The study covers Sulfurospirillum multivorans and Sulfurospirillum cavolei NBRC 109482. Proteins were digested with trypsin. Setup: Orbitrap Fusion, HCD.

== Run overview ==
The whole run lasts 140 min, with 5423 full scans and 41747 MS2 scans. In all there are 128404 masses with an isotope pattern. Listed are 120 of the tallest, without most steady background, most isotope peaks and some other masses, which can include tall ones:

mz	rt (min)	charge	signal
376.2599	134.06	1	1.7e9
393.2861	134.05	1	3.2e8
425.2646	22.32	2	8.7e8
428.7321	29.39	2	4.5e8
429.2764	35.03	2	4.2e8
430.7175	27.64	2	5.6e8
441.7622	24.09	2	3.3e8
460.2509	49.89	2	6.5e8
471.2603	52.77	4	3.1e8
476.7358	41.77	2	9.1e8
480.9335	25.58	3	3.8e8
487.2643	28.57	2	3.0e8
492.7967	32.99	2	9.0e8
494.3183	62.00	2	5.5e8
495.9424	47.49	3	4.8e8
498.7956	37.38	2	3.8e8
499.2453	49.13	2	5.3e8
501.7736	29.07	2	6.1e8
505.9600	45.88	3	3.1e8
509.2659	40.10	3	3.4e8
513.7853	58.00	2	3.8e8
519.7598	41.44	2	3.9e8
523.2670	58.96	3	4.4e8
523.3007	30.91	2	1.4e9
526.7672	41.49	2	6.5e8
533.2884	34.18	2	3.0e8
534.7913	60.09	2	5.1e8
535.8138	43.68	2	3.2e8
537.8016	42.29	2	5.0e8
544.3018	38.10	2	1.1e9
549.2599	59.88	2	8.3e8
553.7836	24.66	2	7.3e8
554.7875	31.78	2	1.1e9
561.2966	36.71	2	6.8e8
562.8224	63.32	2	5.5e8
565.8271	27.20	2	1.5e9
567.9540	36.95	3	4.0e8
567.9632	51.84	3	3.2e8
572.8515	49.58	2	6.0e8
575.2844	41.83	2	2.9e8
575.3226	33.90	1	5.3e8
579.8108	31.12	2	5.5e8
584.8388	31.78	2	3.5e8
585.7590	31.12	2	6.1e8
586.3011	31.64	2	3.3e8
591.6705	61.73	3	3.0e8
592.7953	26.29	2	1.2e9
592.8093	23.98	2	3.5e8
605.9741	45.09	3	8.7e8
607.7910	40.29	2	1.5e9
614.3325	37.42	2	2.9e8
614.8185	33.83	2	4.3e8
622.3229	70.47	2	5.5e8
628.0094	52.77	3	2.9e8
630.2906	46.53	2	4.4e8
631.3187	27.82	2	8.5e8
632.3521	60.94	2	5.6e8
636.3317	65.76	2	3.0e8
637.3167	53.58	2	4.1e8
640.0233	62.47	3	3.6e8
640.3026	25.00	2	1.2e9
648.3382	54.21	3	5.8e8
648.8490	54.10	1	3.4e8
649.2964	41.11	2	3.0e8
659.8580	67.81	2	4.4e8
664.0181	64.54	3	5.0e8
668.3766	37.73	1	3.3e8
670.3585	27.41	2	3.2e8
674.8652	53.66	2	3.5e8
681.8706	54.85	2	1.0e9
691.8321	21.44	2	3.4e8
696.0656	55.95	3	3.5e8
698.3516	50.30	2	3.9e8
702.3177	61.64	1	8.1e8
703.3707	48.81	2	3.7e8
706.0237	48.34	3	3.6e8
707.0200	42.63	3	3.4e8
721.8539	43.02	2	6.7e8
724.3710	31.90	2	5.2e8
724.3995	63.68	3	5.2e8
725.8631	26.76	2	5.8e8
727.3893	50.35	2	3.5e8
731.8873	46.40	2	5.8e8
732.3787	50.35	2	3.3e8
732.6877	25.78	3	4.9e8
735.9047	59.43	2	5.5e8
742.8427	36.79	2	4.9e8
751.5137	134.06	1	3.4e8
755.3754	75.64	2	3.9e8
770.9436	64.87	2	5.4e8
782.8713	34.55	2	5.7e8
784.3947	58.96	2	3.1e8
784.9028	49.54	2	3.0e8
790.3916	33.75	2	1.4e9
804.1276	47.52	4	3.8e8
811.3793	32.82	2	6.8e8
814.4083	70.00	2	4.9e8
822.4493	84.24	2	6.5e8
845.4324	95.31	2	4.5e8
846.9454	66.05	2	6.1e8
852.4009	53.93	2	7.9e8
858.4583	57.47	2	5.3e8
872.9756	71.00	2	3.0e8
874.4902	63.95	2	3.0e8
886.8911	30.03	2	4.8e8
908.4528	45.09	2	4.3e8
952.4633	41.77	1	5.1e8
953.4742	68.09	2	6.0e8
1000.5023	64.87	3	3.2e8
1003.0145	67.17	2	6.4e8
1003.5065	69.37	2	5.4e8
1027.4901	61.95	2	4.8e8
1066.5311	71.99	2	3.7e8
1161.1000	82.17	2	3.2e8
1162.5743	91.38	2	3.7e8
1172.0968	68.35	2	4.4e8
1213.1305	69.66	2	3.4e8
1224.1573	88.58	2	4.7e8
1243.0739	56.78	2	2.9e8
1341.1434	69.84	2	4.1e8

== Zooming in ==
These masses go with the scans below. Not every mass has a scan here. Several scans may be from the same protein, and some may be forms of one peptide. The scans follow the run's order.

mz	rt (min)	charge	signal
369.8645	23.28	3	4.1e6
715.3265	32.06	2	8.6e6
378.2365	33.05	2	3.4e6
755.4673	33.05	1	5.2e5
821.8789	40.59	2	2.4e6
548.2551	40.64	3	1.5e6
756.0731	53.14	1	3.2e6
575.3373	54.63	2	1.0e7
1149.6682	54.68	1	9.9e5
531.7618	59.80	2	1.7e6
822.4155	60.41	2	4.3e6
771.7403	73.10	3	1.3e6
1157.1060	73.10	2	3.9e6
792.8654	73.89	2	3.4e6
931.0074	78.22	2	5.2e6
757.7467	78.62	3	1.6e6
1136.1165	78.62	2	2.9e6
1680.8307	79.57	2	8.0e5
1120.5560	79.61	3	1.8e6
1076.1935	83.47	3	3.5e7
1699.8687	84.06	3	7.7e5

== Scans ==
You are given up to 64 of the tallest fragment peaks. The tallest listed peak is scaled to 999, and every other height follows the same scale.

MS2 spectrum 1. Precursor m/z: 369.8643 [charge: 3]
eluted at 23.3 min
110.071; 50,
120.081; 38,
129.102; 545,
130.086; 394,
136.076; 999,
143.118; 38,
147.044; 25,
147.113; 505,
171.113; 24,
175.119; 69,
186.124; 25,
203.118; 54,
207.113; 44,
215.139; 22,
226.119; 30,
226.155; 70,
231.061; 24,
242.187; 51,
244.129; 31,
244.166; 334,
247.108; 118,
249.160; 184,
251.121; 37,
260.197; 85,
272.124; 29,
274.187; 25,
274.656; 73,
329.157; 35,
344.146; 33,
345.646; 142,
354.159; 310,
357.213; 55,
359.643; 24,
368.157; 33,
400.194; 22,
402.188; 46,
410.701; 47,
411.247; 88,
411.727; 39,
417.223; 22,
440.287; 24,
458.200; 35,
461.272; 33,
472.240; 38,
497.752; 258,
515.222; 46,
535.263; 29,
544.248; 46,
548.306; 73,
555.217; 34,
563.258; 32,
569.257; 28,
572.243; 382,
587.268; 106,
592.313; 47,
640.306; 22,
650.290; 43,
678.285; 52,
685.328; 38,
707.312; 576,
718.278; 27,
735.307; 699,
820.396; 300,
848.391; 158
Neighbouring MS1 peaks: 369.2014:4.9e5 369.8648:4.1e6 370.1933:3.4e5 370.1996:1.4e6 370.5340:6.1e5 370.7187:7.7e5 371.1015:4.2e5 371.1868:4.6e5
Peak assignments: 147.113 y1 +K, 260.197 y2 +I, 411.727 y6^2, 497.752 y8^2 +GD, 171.113 b2 +LG, 685.328 b6, 848.391 b7 +Y, 129.102 y1-18, 130.086 y1-17, 242.187 y2-18, 472.240 b8-18^2, 143.118 a2, 820.396 a7, 329.157 int GDR, 400.194 int REN, 458.200 int GDRE, 515.222 int DREN, 563.258 int RENY, 136.076 immonium Y
Proposed peptides:
#1 LGDRENYIK (firm, 99%)

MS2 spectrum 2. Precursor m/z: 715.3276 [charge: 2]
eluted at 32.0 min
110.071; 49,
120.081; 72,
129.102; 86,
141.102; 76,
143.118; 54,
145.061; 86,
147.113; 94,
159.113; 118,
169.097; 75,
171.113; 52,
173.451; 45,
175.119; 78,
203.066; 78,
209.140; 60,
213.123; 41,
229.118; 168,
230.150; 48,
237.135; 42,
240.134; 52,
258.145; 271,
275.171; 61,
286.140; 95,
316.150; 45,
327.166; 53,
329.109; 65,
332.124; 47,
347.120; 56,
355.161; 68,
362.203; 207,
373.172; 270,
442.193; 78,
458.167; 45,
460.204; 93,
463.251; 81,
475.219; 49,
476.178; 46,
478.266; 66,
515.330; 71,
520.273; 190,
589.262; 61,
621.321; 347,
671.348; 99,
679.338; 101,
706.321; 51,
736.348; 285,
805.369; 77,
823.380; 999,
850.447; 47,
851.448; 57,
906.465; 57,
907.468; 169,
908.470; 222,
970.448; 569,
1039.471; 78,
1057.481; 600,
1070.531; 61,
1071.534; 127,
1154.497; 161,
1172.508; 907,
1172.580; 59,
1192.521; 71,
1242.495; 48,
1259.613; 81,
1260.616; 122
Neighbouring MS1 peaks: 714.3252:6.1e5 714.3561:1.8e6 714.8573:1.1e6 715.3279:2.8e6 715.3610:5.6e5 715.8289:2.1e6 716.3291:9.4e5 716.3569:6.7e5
Peak assignments: 147.113 y1 +K, 275.171 y2 +Q, 362.203 y3 +S, 463.251 y4 +T, 520.273 y5 +G, 621.321 y6 +T, 736.348 y7 +D, 823.380 y8 +S, 970.448 y9 +F, 1057.481 y10 +S, 1172.508 y11 +D, 145.061 b2 +SG, 258.145 b3 +I, 373.172 b4 +D, 460.204 b5 +S, 129.102 y1-18, 805.369 y8-18, 1039.471 y10-18, 1154.497 y11-18, 240.134 b3-18, 355.161 b4-18, 442.193 b5-18, 589.262 b6-18, 230.150 a3, 706.321 precursor-18^2, 143.118 int GI-28, 171.113 int GI, 203.066 int DS, 229.118 int ID, 286.140 int GID, 316.150 int IDS, 120.081 immonium F
Proposed peptides:
#1 SGIDSFSDTGTSQK (firm, 99%)

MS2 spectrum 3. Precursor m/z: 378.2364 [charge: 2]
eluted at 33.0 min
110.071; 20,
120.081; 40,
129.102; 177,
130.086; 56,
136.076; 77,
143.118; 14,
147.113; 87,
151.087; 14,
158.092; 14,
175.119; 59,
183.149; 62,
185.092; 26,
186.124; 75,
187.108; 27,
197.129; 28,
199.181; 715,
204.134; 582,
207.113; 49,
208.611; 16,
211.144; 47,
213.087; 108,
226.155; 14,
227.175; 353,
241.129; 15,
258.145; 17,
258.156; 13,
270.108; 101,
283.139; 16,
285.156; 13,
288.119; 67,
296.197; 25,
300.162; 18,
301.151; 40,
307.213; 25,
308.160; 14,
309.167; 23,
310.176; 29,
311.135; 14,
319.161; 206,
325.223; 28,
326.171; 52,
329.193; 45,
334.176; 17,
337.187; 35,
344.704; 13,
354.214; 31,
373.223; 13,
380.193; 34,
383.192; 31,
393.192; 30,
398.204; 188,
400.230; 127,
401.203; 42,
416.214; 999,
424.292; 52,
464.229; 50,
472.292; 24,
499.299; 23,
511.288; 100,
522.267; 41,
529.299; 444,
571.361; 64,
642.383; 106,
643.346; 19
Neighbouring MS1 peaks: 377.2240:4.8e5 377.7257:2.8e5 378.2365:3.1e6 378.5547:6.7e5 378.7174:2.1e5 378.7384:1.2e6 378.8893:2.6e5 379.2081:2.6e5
Peak assignments: 147.113 y1 +K, 204.134 y2 +G, 319.161 y3 +D, 416.214 y4 +P, 208.611 y4^2, 529.299 y5 +L, 642.383 y6 +L, 227.175 b2 +IL, 129.102 y1-18, 130.086 y1-17, 186.124 y2-18, 187.108 y2-17, 301.151 y3-18, 398.204 y4-18, 511.288 y5-18, 199.181 a2, 183.149 int LP-28, 185.092 int PD-28, 211.144 int LP, 213.087 int PD, 270.108 int PDG, 326.171 int LPD, 383.192 int LPDG
Proposed peptides:
#1 ILLPDGK (firm, 99%)

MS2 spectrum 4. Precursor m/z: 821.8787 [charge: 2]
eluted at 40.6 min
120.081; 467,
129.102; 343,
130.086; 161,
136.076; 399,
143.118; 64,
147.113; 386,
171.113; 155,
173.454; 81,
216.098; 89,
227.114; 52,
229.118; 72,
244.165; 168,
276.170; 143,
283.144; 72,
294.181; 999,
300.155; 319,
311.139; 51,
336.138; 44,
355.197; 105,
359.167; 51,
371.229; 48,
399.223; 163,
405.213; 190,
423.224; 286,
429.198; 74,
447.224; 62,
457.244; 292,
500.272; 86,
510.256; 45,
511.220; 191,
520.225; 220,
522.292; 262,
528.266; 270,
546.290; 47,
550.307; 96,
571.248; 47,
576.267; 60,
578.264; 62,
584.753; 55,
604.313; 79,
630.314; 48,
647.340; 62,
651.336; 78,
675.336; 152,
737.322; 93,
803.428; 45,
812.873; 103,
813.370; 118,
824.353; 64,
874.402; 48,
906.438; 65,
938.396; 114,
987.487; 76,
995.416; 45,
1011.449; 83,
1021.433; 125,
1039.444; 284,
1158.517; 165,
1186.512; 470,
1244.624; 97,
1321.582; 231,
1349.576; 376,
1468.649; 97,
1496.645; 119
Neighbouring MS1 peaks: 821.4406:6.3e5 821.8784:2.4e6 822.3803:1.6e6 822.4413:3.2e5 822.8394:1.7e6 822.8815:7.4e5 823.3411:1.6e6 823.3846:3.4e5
Peak assignments: 147.113 y1 +K, 294.181 y2 +F, 457.244 y3 +Y, 604.313 y4 +F, 906.438 y7 +SNT, 359.167 b3 +SRD, 737.322 b6 +NTY, 824.353 b7 +S, 938.396 b8 +N, 1039.444 b9 +T, 520.225 b9^2, 1186.512 b10 +F, 1349.576 b11 +Y, 1496.645 b12 +F, 129.102 y1-18, 130.086 y1-17, 276.170 y2-18, 227.114 b2-17, 1021.433 b9-18, 511.220 b9-18^2, 584.753 b10-18^2, 1011.449 a9, 1158.517 a10, 1321.582 a11, 1468.649 a12, 812.873 precursor-18^2, 813.370 precursor-17^2, 216.098 int NT, 283.144 int FY-28, 311.139 int FY, 120.081 immonium F, 136.076 immonium Y
Proposed peptides:
#1 SRDNTYSNTFYFK (firm, 99%)

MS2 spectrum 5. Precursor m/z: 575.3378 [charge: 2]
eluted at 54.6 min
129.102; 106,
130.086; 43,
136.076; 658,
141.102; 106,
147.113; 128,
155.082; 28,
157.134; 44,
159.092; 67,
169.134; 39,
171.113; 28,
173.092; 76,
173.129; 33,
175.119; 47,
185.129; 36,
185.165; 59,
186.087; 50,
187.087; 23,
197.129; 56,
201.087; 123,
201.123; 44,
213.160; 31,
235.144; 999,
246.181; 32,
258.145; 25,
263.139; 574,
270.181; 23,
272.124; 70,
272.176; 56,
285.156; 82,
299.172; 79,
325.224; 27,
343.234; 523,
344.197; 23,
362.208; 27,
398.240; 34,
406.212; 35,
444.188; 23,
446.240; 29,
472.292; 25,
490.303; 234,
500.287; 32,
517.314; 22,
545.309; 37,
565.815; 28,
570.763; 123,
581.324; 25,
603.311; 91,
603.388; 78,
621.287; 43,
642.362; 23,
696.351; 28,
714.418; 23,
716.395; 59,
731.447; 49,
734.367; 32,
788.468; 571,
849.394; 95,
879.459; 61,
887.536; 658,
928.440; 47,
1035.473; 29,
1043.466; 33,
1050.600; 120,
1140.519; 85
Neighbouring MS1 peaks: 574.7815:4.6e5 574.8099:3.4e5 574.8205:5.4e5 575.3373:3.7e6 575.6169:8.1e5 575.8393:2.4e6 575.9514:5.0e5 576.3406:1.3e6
Peak assignments: 147.113 y1 +K, 246.181 y2 +V, 343.234 y3 +P, 490.303 y4 +F, 603.388 y5 +I, 731.447 y6 +Q, 788.468 y7 +G, 887.536 y8 +V, 1050.600 y9 +Y, 263.139 b2 +VY, 362.208 b3 +V, 129.102 y1-18, 130.086 y1-17, 325.224 y3-18, 472.292 y4-18, 714.418 y6-17, 344.197 b3-18, 642.362 b6-18, 235.144 a2, 169.134 int PV-28, 186.087 int GQ, 197.129 int PV, 285.156 int VGQ, 299.172 int GQI, 398.240 int VGQI, 446.240 int GQIF, 136.076 immonium Y
Proposed peptides:
#1 VYVGQIFPVK (firm, 99%)

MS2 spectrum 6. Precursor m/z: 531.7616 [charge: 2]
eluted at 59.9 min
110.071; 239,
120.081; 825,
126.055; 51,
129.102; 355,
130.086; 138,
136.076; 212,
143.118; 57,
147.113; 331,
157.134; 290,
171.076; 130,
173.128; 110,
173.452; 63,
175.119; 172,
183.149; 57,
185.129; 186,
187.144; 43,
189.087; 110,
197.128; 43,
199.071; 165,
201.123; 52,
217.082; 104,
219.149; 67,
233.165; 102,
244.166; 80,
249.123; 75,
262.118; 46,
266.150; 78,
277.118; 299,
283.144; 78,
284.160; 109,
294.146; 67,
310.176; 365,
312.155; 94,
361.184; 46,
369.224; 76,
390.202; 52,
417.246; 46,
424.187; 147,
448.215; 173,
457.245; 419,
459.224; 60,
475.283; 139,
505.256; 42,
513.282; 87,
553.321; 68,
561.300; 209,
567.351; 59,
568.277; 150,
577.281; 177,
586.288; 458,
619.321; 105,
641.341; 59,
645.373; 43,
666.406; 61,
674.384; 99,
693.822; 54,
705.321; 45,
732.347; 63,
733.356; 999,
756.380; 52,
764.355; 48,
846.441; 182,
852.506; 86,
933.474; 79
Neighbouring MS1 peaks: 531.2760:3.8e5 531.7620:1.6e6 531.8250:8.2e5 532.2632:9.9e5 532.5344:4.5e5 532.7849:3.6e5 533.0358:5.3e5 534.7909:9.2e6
Peak assignments: 147.113 y1 +K, 310.176 y2 +Y, 457.245 y3 +F, 586.288 y4 +E, 733.356 y5 +F, 846.441 y6 +I, 933.474 y7 +S, 217.082 b2 +ES, 129.102 y1-18, 130.086 y1-17, 568.277 y4-18, 199.071 b2-18, 312.155 b3-18, 459.224 b4-18, 189.087 a2, 173.128 int SI-28, 201.123 int SI, 249.123 int FE-28, 277.118 int FE, 390.202 int IFE, 424.187 int FEF, 120.081 immonium F, 136.076 immonium Y
Proposed peptides:
#1 ESIFEFYK (firm, 99%)

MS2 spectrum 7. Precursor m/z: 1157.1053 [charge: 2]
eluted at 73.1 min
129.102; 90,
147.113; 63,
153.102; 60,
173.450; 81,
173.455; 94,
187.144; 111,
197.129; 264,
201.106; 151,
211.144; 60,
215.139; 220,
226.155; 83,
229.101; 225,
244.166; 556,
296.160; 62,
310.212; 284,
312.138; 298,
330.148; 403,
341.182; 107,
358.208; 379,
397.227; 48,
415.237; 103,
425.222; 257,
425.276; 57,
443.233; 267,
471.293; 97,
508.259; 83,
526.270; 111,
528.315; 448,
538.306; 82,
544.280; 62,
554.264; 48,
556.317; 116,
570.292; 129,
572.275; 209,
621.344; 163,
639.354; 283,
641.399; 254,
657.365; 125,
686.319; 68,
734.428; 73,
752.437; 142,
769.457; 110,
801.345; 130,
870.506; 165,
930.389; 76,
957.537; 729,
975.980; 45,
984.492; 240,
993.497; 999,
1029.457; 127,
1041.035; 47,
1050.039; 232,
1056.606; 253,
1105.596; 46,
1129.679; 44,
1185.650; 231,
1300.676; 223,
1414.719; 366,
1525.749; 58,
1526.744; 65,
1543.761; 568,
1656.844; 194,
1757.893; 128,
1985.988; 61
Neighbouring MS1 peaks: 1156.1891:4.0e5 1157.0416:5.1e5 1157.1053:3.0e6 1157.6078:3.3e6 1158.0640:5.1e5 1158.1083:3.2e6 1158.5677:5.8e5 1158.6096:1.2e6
Peak assignments: 147.113 y1 +K, 244.166 y2 +P, 358.208 y3 +N, 471.293 y4 +L, 528.315 y5 +G, 641.399 y6 +L, 769.457 y7 +Q, 870.506 y8 +T, 957.537 y9 +S, 1056.606 y10 +V, 1185.650 y11 +E, 1300.676 y12 +D, 1414.719 y13 +N, 1543.761 y14 +E, 1656.844 y15 +I, 1757.893 y16 +T, 1985.988 y18 +PM, 993.497 y18^2, 1050.039 y19^2 +L, 215.139 b2 +IT, 425.276 b4 +LP, 556.317 b5 +M, 657.365 b6 +T, 129.102 y1-18, 226.155 y2-18, 341.182 y3-17, 1525.749 y14-18, 984.492 y18-18^2, 1041.035 y19-18^2, 197.129 b2-18, 310.212 b3-18, 538.306 b5-18, 639.354 b6-18, 752.437 b7-18, 1526.744 b14-18, 187.144 a2, 201.106 int PM-28, 211.144 int LP, 229.101 int PM, 312.138 int PMT-18, 330.148 int PMT, 443.233 int TLPM, 572.275 int PMTIE, 686.319 int PMTIEN
Proposed peptides:
#1 ITLPMTIENDEVSTQLGLNPK (firm, 99%)

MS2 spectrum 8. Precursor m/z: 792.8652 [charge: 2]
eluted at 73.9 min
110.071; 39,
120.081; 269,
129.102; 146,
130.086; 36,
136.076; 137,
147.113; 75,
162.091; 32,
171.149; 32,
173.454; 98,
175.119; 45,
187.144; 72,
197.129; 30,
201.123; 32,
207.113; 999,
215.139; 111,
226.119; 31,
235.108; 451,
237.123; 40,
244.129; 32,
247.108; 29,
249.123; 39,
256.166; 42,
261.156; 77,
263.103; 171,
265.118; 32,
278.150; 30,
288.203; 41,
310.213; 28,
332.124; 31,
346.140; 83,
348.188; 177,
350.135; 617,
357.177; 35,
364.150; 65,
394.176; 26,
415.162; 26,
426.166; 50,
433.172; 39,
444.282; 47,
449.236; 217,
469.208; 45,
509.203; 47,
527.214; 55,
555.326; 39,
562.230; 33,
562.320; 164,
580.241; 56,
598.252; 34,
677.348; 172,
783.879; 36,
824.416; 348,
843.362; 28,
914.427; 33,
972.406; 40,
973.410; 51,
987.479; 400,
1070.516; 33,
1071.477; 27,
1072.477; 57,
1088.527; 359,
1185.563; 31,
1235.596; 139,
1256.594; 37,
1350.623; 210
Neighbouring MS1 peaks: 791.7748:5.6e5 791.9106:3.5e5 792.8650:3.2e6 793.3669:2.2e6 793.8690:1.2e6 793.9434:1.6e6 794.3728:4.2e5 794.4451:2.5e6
Peak assignments: 147.113 y1 +K, 261.156 y2 +N, 348.188 y3 +S, 449.236 y4 +T, 562.320 y5 +L, 677.348 y6 +D, 824.416 y7 +F, 987.479 y8 +Y, 1088.527 y9 +T, 1235.596 y10 +F, 1350.623 y11 +D, 235.108 b2 +SF, 350.135 b3 +D, 598.252 b5 +FT, 129.102 y1-18, 130.086 y1-17, 244.129 y2-17, 1070.516 y9-18, 332.124 b3-18, 580.241 b5-18, 207.113 a2, 187.144 int LT-28, 197.129 int LT-18, 215.139 int LT, 237.123 int TY-28, 247.108 int TY-18, 249.123 int FT, 263.103 int FD, 265.118 int TY, 346.140 int DFT-18, 364.150 int DFT, 426.166 int YFD, 527.214 int DFTY, 120.081 immonium F, 136.076 immonium Y
Proposed peptides:
#1 SFDFTYFDLTSNK (firm, 99%)

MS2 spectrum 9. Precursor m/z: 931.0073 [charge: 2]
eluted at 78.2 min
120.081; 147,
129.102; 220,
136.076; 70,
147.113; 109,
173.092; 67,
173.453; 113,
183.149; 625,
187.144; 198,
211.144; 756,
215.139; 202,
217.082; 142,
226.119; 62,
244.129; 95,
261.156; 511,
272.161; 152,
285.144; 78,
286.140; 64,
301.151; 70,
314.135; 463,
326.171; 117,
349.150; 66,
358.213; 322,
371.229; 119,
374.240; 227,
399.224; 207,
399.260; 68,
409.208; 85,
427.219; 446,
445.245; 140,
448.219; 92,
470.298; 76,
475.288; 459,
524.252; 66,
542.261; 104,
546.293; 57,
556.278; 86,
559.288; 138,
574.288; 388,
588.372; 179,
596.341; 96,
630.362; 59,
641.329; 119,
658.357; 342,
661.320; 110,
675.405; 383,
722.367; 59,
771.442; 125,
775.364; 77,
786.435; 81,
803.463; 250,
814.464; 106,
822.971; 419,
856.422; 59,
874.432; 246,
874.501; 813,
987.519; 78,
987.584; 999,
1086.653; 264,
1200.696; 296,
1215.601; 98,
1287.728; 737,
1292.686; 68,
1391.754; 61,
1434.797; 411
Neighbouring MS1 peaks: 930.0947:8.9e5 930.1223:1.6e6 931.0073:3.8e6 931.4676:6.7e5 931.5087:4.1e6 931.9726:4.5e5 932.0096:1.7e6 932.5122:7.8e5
Peak assignments: 147.113 y1 +K, 261.156 y2 +N, 374.240 y3 +I, 475.288 y4 +T, 588.372 y5 +L, 675.405 y6 +S, 803.463 y7 +Q, 874.501 y8 +A, 987.584 y9 +I, 1086.653 y10 +V, 1200.696 y11 +N, 1287.728 y12 +S, 1434.797 y13 +F, 822.971 y15^2 +PL, 217.082 b2 +TD, 314.135 b3 +P, 427.219 b4 +L, 574.288 b5 +F, 661.320 b6 +S, 775.364 b7 +N, 874.432 b8 +V, 987.519 b9 +I, 129.102 y1-18, 244.129 y2-17, 786.435 y7-17, 814.464 y15-17^2, 409.208 b4-18, 556.278 b5-18, 856.422 b8-18, 286.140 a3, 399.224 a4, 546.293 a5, 183.149 int PL-28, 187.144 int LT-28, 211.144 int PL, 215.139 int LT, 301.151 int SNV, 326.171 int DPL, 349.150 int FSN, 358.213 int PLF, 445.245 int PLFS, 448.219 int FSNV, 559.288 int PLFSN, 658.357 int PLFSNV, 120.081 immonium F
Proposed peptides:
#1 TDPLFSNVIAQSLTINK (firm, 99%)

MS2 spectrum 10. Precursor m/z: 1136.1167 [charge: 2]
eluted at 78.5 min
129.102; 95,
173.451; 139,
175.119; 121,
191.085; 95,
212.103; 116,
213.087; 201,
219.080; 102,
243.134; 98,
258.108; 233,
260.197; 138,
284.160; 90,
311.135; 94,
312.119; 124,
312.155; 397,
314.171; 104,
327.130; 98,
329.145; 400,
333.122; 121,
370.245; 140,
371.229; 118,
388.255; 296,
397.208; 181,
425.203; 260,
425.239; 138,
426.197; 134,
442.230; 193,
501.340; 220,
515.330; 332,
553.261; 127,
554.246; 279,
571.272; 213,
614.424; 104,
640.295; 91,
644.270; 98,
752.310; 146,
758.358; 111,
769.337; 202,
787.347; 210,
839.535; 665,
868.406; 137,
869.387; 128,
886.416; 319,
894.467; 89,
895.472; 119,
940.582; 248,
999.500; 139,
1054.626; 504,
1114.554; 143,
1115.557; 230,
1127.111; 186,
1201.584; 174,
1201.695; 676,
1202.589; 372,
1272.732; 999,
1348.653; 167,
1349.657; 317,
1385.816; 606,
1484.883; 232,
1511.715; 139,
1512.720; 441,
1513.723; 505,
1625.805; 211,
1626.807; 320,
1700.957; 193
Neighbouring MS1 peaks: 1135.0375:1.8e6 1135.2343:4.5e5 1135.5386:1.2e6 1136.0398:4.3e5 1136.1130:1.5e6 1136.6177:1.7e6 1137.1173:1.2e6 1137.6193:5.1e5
Peak assignments: 260.197 y2 +LK, 388.255 y3 +Q, 501.340 y4 +I, 614.424 y5 +L, 839.535 y7 +PQ, 940.582 y8 +T, 1054.626 y9 +N, 1201.695 y10 +F, 1272.732 y11 +A, 1385.816 y12 +I, 1484.883 y13 +V, 1700.957 y15 +SE, 258.108 b2 +QE, 329.145 b3 +A, 442.230 b4 +L, 571.272 b5 +E, 787.347 b7 +SE, 886.416 b8 +V, 999.500 b9 +I, 129.102 y1-18, 370.245 y3-18, 371.229 y3-17, 311.135 b3-18, 312.119 b3-17, 425.203 b4-17, 553.261 b5-18, 554.246 b5-17, 640.295 b6-18, 769.337 b7-18, 868.406 b8-18, 869.387 b8-17, 1512.720 b14-17, 1127.111 precursor-18^2, 243.134 int LE, 314.171 int EAL, 1513.723 b14-17 iso1
Proposed peptides:
#1 QEALESEVIAFNTPQLIQLK (firm, 99%)
Probably mixed in: SMNPDVIYFSGYYTDGGLLR [z=2] - 175.119 y1, 219.080 b2, 333.122 b3, 515.330 y5, 644.270 b6, 894.467 y8, 1114.554 y10, 1201.584 y11, 1348.653 y12, 1511.715 y13

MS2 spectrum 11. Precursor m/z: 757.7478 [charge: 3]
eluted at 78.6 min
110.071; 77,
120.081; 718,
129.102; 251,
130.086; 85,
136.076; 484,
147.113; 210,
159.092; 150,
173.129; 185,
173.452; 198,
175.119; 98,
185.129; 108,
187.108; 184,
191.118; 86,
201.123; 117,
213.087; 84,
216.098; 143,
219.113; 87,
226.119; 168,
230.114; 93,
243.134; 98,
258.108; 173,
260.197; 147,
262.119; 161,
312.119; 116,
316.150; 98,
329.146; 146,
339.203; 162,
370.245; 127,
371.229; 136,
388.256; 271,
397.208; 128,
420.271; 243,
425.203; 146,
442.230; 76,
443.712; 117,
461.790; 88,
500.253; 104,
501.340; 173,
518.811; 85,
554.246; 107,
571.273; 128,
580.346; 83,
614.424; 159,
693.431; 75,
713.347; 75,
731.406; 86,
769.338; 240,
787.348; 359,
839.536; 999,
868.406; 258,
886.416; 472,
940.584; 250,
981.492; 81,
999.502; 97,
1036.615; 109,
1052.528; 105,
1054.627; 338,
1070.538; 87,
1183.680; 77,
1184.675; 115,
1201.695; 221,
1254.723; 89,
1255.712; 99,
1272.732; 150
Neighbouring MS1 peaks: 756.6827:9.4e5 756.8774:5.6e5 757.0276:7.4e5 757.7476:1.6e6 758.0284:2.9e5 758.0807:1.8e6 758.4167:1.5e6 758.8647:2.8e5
Same neutral mass as scan 10, in a different charge state and at about the same time. The peaks in common include that scan's y3, y4, y5, y7, y8, y9, y10 and y11.
Peak assignments: 147.113 y1 +K, 260.197 y2 +L, 388.256 y3 +Q, 501.340 y4 +I, 614.424 y5 +L, 839.536 y7 +PQ, 420.271 y7^2, 940.584 y8 +T, 1054.627 y9 +N, 1201.695 y10 +F, 1272.732 y11 +A, 258.108 b2 +QE, 329.146 b3 +A, 442.230 b4 +L, 571.273 b5 +E, 787.348 b7 +SE, 886.416 b8 +V, 999.502 b9 +I, 1070.538 b10 +A, 129.102 y1-18, 130.086 y1-17, 370.245 y3-18, 371.229 y3-17, 461.790 y8-18^2, 1036.615 y9-18, 518.811 y9-18^2, 1183.680 y10-18, 1184.675 y10-17, 1254.723 y11-18, 1255.712 y11-17, 312.119 b3-17, 425.203 b4-17, 554.246 b5-17, 769.338 b7-18, 868.406 b8-18, 981.492 b9-18, 1052.528 b10-18, 230.114 a2, 185.129 int AL, 191.118 int AF-28, 216.098 int NT, 219.113 int AF, 226.119 int PQ, 243.134 int LE, 262.119 int FN, 316.150 int SEV, 339.203 int PQL, 580.346 int PQLIQ, 693.431 int PQLIQL, 120.081 immonium F
Proposed peptides:
#1 QEALESEVIAFNTPQLIQLK (firm, 99%)

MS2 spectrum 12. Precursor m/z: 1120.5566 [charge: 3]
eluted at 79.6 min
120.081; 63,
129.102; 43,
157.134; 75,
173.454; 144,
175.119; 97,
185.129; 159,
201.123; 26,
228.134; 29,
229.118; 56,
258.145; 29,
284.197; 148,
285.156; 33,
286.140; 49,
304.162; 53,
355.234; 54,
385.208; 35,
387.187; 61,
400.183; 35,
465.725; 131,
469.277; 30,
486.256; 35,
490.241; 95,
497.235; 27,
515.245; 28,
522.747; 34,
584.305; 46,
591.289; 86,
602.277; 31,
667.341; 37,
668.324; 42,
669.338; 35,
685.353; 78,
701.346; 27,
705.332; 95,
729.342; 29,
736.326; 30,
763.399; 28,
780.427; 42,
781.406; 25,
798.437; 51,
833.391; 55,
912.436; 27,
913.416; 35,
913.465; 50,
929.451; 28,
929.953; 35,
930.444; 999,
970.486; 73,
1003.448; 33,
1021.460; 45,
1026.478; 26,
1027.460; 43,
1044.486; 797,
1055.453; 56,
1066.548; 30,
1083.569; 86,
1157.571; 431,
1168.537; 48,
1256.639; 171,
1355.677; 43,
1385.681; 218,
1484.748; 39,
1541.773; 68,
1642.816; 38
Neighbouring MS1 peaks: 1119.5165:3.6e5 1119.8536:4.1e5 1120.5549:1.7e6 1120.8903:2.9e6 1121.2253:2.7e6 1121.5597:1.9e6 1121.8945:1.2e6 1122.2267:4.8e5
Peak assignments: 175.119 y1 +R, 304.162 y2 +E, 490.241 y3 +W, 591.289 y4 +T, 705.332 y5 +N, 833.391 y6 +Q, 930.444 y7 +P, 465.725 y7^2, 1044.486 y8 +N, 522.747 y8^2, 1157.571 y9 +I, 1256.639 y10 +V, 1385.681 y11 +E, 1484.748 y12 +V, 1541.773 y13 +G, 1642.816 y14 +T, 929.451 y17^2 +SGA, 185.129 b2 +AI, 284.197 b3 +V, 355.234 b4 +A, 469.277 b5 +N, 584.305 b6 +D, 685.353 b7 +T, 798.437 b8 +I, 913.465 b9 +D, 970.486 b10 +G, 1083.569 b11 +L, 1355.677 b14 +GNT, 912.436 y7-18, 913.416 y7-17, 1026.478 y8-18, 1027.460 y8-17, 667.341 b7-18, 668.324 b7-17, 780.427 b8-18, 781.406 b8-17, 1066.548 b11-17, 157.134 a2, 201.123 int ID-28, 228.134 int IN, 229.118 int ID, 258.145 int TGV, 285.156 int VAN, 286.140 int IDG, 385.208 int GVEV, 387.187 int TIDG, 400.183 int VAND, 120.081 immonium F, 929.953 y17^2 iso1
Proposed peptides:
#1 AIVANDTIDGLGNTFSGATGVEVINPQNTWER (firm, 99%)

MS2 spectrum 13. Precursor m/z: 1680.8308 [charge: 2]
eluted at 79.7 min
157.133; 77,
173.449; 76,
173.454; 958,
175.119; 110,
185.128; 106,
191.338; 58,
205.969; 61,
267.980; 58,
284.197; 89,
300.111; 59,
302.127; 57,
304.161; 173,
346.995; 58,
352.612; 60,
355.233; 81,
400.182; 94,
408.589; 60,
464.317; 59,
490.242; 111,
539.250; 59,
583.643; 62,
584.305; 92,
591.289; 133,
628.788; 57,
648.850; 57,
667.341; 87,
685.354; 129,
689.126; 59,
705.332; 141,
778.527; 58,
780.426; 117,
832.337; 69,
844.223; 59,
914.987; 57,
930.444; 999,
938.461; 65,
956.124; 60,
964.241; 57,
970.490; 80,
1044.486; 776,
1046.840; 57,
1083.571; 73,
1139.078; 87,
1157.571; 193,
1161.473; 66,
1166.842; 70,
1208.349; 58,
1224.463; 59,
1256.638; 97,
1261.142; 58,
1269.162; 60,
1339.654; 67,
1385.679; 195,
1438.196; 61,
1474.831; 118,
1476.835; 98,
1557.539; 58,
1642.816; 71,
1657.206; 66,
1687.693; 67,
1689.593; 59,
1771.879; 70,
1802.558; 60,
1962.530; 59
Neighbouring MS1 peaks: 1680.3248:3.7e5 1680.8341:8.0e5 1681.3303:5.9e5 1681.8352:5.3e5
Peak assignments: 175.119 y1 +R, 304.161 y2 +E, 490.242 y3 +W, 591.289 y4 +T, 705.332 y5 +N, 930.444 y7 +PQ, 1044.486 y8 +N, 1157.571 y9 +I, 1256.638 y10 +V, 1385.679 y11 +E, 1642.816 y14 +TGV, 185.128 b2 +AI, 284.197 b3 +V, 355.233 b4 +A, 584.305 b6 +ND, 685.354 b7 +T, 970.490 b10 +IDG, 1083.571 b11 +L, 667.341 b7-18, 780.426 b8-18, 157.133 a2, 400.182 int VAND
Proposed peptides:
#1 AIVANDTIDGLGNTFSGATGVEVINPQNTWER with an M+1 precursor (firm, 98%)

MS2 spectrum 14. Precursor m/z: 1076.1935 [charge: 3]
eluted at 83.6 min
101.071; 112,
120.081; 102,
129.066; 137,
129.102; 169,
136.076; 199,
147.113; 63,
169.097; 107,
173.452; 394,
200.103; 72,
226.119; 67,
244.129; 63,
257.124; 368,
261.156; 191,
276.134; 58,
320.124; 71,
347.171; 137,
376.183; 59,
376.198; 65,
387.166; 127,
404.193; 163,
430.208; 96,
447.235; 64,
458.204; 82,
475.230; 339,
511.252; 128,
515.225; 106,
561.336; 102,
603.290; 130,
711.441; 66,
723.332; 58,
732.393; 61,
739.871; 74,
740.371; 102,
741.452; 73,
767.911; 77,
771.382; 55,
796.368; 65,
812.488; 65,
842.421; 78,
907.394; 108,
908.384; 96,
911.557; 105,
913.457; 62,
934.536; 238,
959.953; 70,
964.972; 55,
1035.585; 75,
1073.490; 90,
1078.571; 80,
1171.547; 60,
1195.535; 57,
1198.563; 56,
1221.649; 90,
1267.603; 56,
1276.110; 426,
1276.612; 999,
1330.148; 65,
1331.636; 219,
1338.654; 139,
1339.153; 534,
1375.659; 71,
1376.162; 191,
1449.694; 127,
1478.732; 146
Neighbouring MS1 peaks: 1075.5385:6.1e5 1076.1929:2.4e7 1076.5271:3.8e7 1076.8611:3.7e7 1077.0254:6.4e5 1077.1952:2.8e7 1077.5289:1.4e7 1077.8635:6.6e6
Peak assignments: none
Proposed peptides: none found

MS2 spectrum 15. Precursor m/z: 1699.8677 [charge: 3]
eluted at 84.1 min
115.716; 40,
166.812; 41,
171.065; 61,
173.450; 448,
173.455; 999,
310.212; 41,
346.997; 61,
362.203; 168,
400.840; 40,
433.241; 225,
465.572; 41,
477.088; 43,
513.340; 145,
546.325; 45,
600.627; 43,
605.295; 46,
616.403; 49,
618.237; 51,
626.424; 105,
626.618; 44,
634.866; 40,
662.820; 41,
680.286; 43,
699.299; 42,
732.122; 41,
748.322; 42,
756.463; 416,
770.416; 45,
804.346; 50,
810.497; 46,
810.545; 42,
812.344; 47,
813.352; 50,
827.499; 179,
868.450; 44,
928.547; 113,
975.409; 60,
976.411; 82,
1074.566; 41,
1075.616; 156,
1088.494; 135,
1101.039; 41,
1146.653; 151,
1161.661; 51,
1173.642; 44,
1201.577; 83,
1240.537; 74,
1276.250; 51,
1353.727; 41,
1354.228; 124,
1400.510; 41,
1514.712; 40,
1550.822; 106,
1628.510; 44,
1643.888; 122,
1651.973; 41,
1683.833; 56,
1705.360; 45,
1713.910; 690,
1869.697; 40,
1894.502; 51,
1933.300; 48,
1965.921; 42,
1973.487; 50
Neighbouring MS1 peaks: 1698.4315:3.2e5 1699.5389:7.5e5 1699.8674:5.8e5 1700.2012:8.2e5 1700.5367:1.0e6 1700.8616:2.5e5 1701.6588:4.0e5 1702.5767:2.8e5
Peak assignments: none
Proposed peptides: unidentified

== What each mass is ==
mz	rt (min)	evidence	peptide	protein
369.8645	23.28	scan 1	LGDRENYIK	Periplasmic protein (A0AA86AP94)
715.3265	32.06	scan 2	SGIDSFSDTGTSQK	Periplasmic protein (A0AA86AP94)
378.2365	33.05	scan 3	ILLPDGK	Periplasmic protein (A0AA86AP94)
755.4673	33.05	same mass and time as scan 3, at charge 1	ILLPDGK	Periplasmic protein (A0AA86AP94)
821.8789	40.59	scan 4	SRDNTYSNTFYFK	Periplasmic protein (A0AA86AP94)
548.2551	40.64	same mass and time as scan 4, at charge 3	SRDNTYSNTFYFK	Periplasmic protein (A0AA86AP94)
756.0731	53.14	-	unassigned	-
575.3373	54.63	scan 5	VYVGQIFPVK	Periplasmic protein (A0AA86AP94)
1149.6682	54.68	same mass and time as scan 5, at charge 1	VYVGQIFPVK	Periplasmic protein (A0AA86AP94)
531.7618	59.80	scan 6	ESIFEFYK	Periplasmic protein (A0AA86AP94)
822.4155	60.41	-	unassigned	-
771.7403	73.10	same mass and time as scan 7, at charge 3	ITLPMTIENDEVSTQLGLNPK	Periplasmic protein (A0AA86AP94)
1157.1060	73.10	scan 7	ITLPMTIENDEVSTQLGLNPK	Periplasmic protein (A0AA86AP94)
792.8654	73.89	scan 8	SFDFTYFDLTSNK	Periplasmic protein (A0AA86AP94)
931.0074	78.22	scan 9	TDPLFSNVIAQSLTINK	Periplasmic protein (A0AA86AP94)
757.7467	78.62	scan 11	QEALESEVIAFNTPQLIQLK	Periplasmic protein (A0AA86AP94)
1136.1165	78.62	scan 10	QEALESEVIAFNTPQLIQLK	Periplasmic protein (A0AA86AP94)
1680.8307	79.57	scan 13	AIVANDTIDGLGNTFSGATGVEVINPQNTWER with an M+1 precursor	Periplasmic protein (A0AA86AP94)
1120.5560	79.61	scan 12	AIVANDTIDGLGNTFSGATGVEVINPQNTWER	Periplasmic protein (A0AA86AP94)
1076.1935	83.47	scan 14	unassigned	-
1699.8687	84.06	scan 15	unassigned	-

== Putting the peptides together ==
- Scans 1, 2, 3, 4, 5, 6, 7, 8, 9, 10, 11, 12 and 13: 11 peptides of Periplasmic protein (SMUL_2012, A0AA86AP94). These scans cover residues 44-53, 56-100, 119-155, 190-203, 216-228, 232-260 and 335-350 of its 362 residues.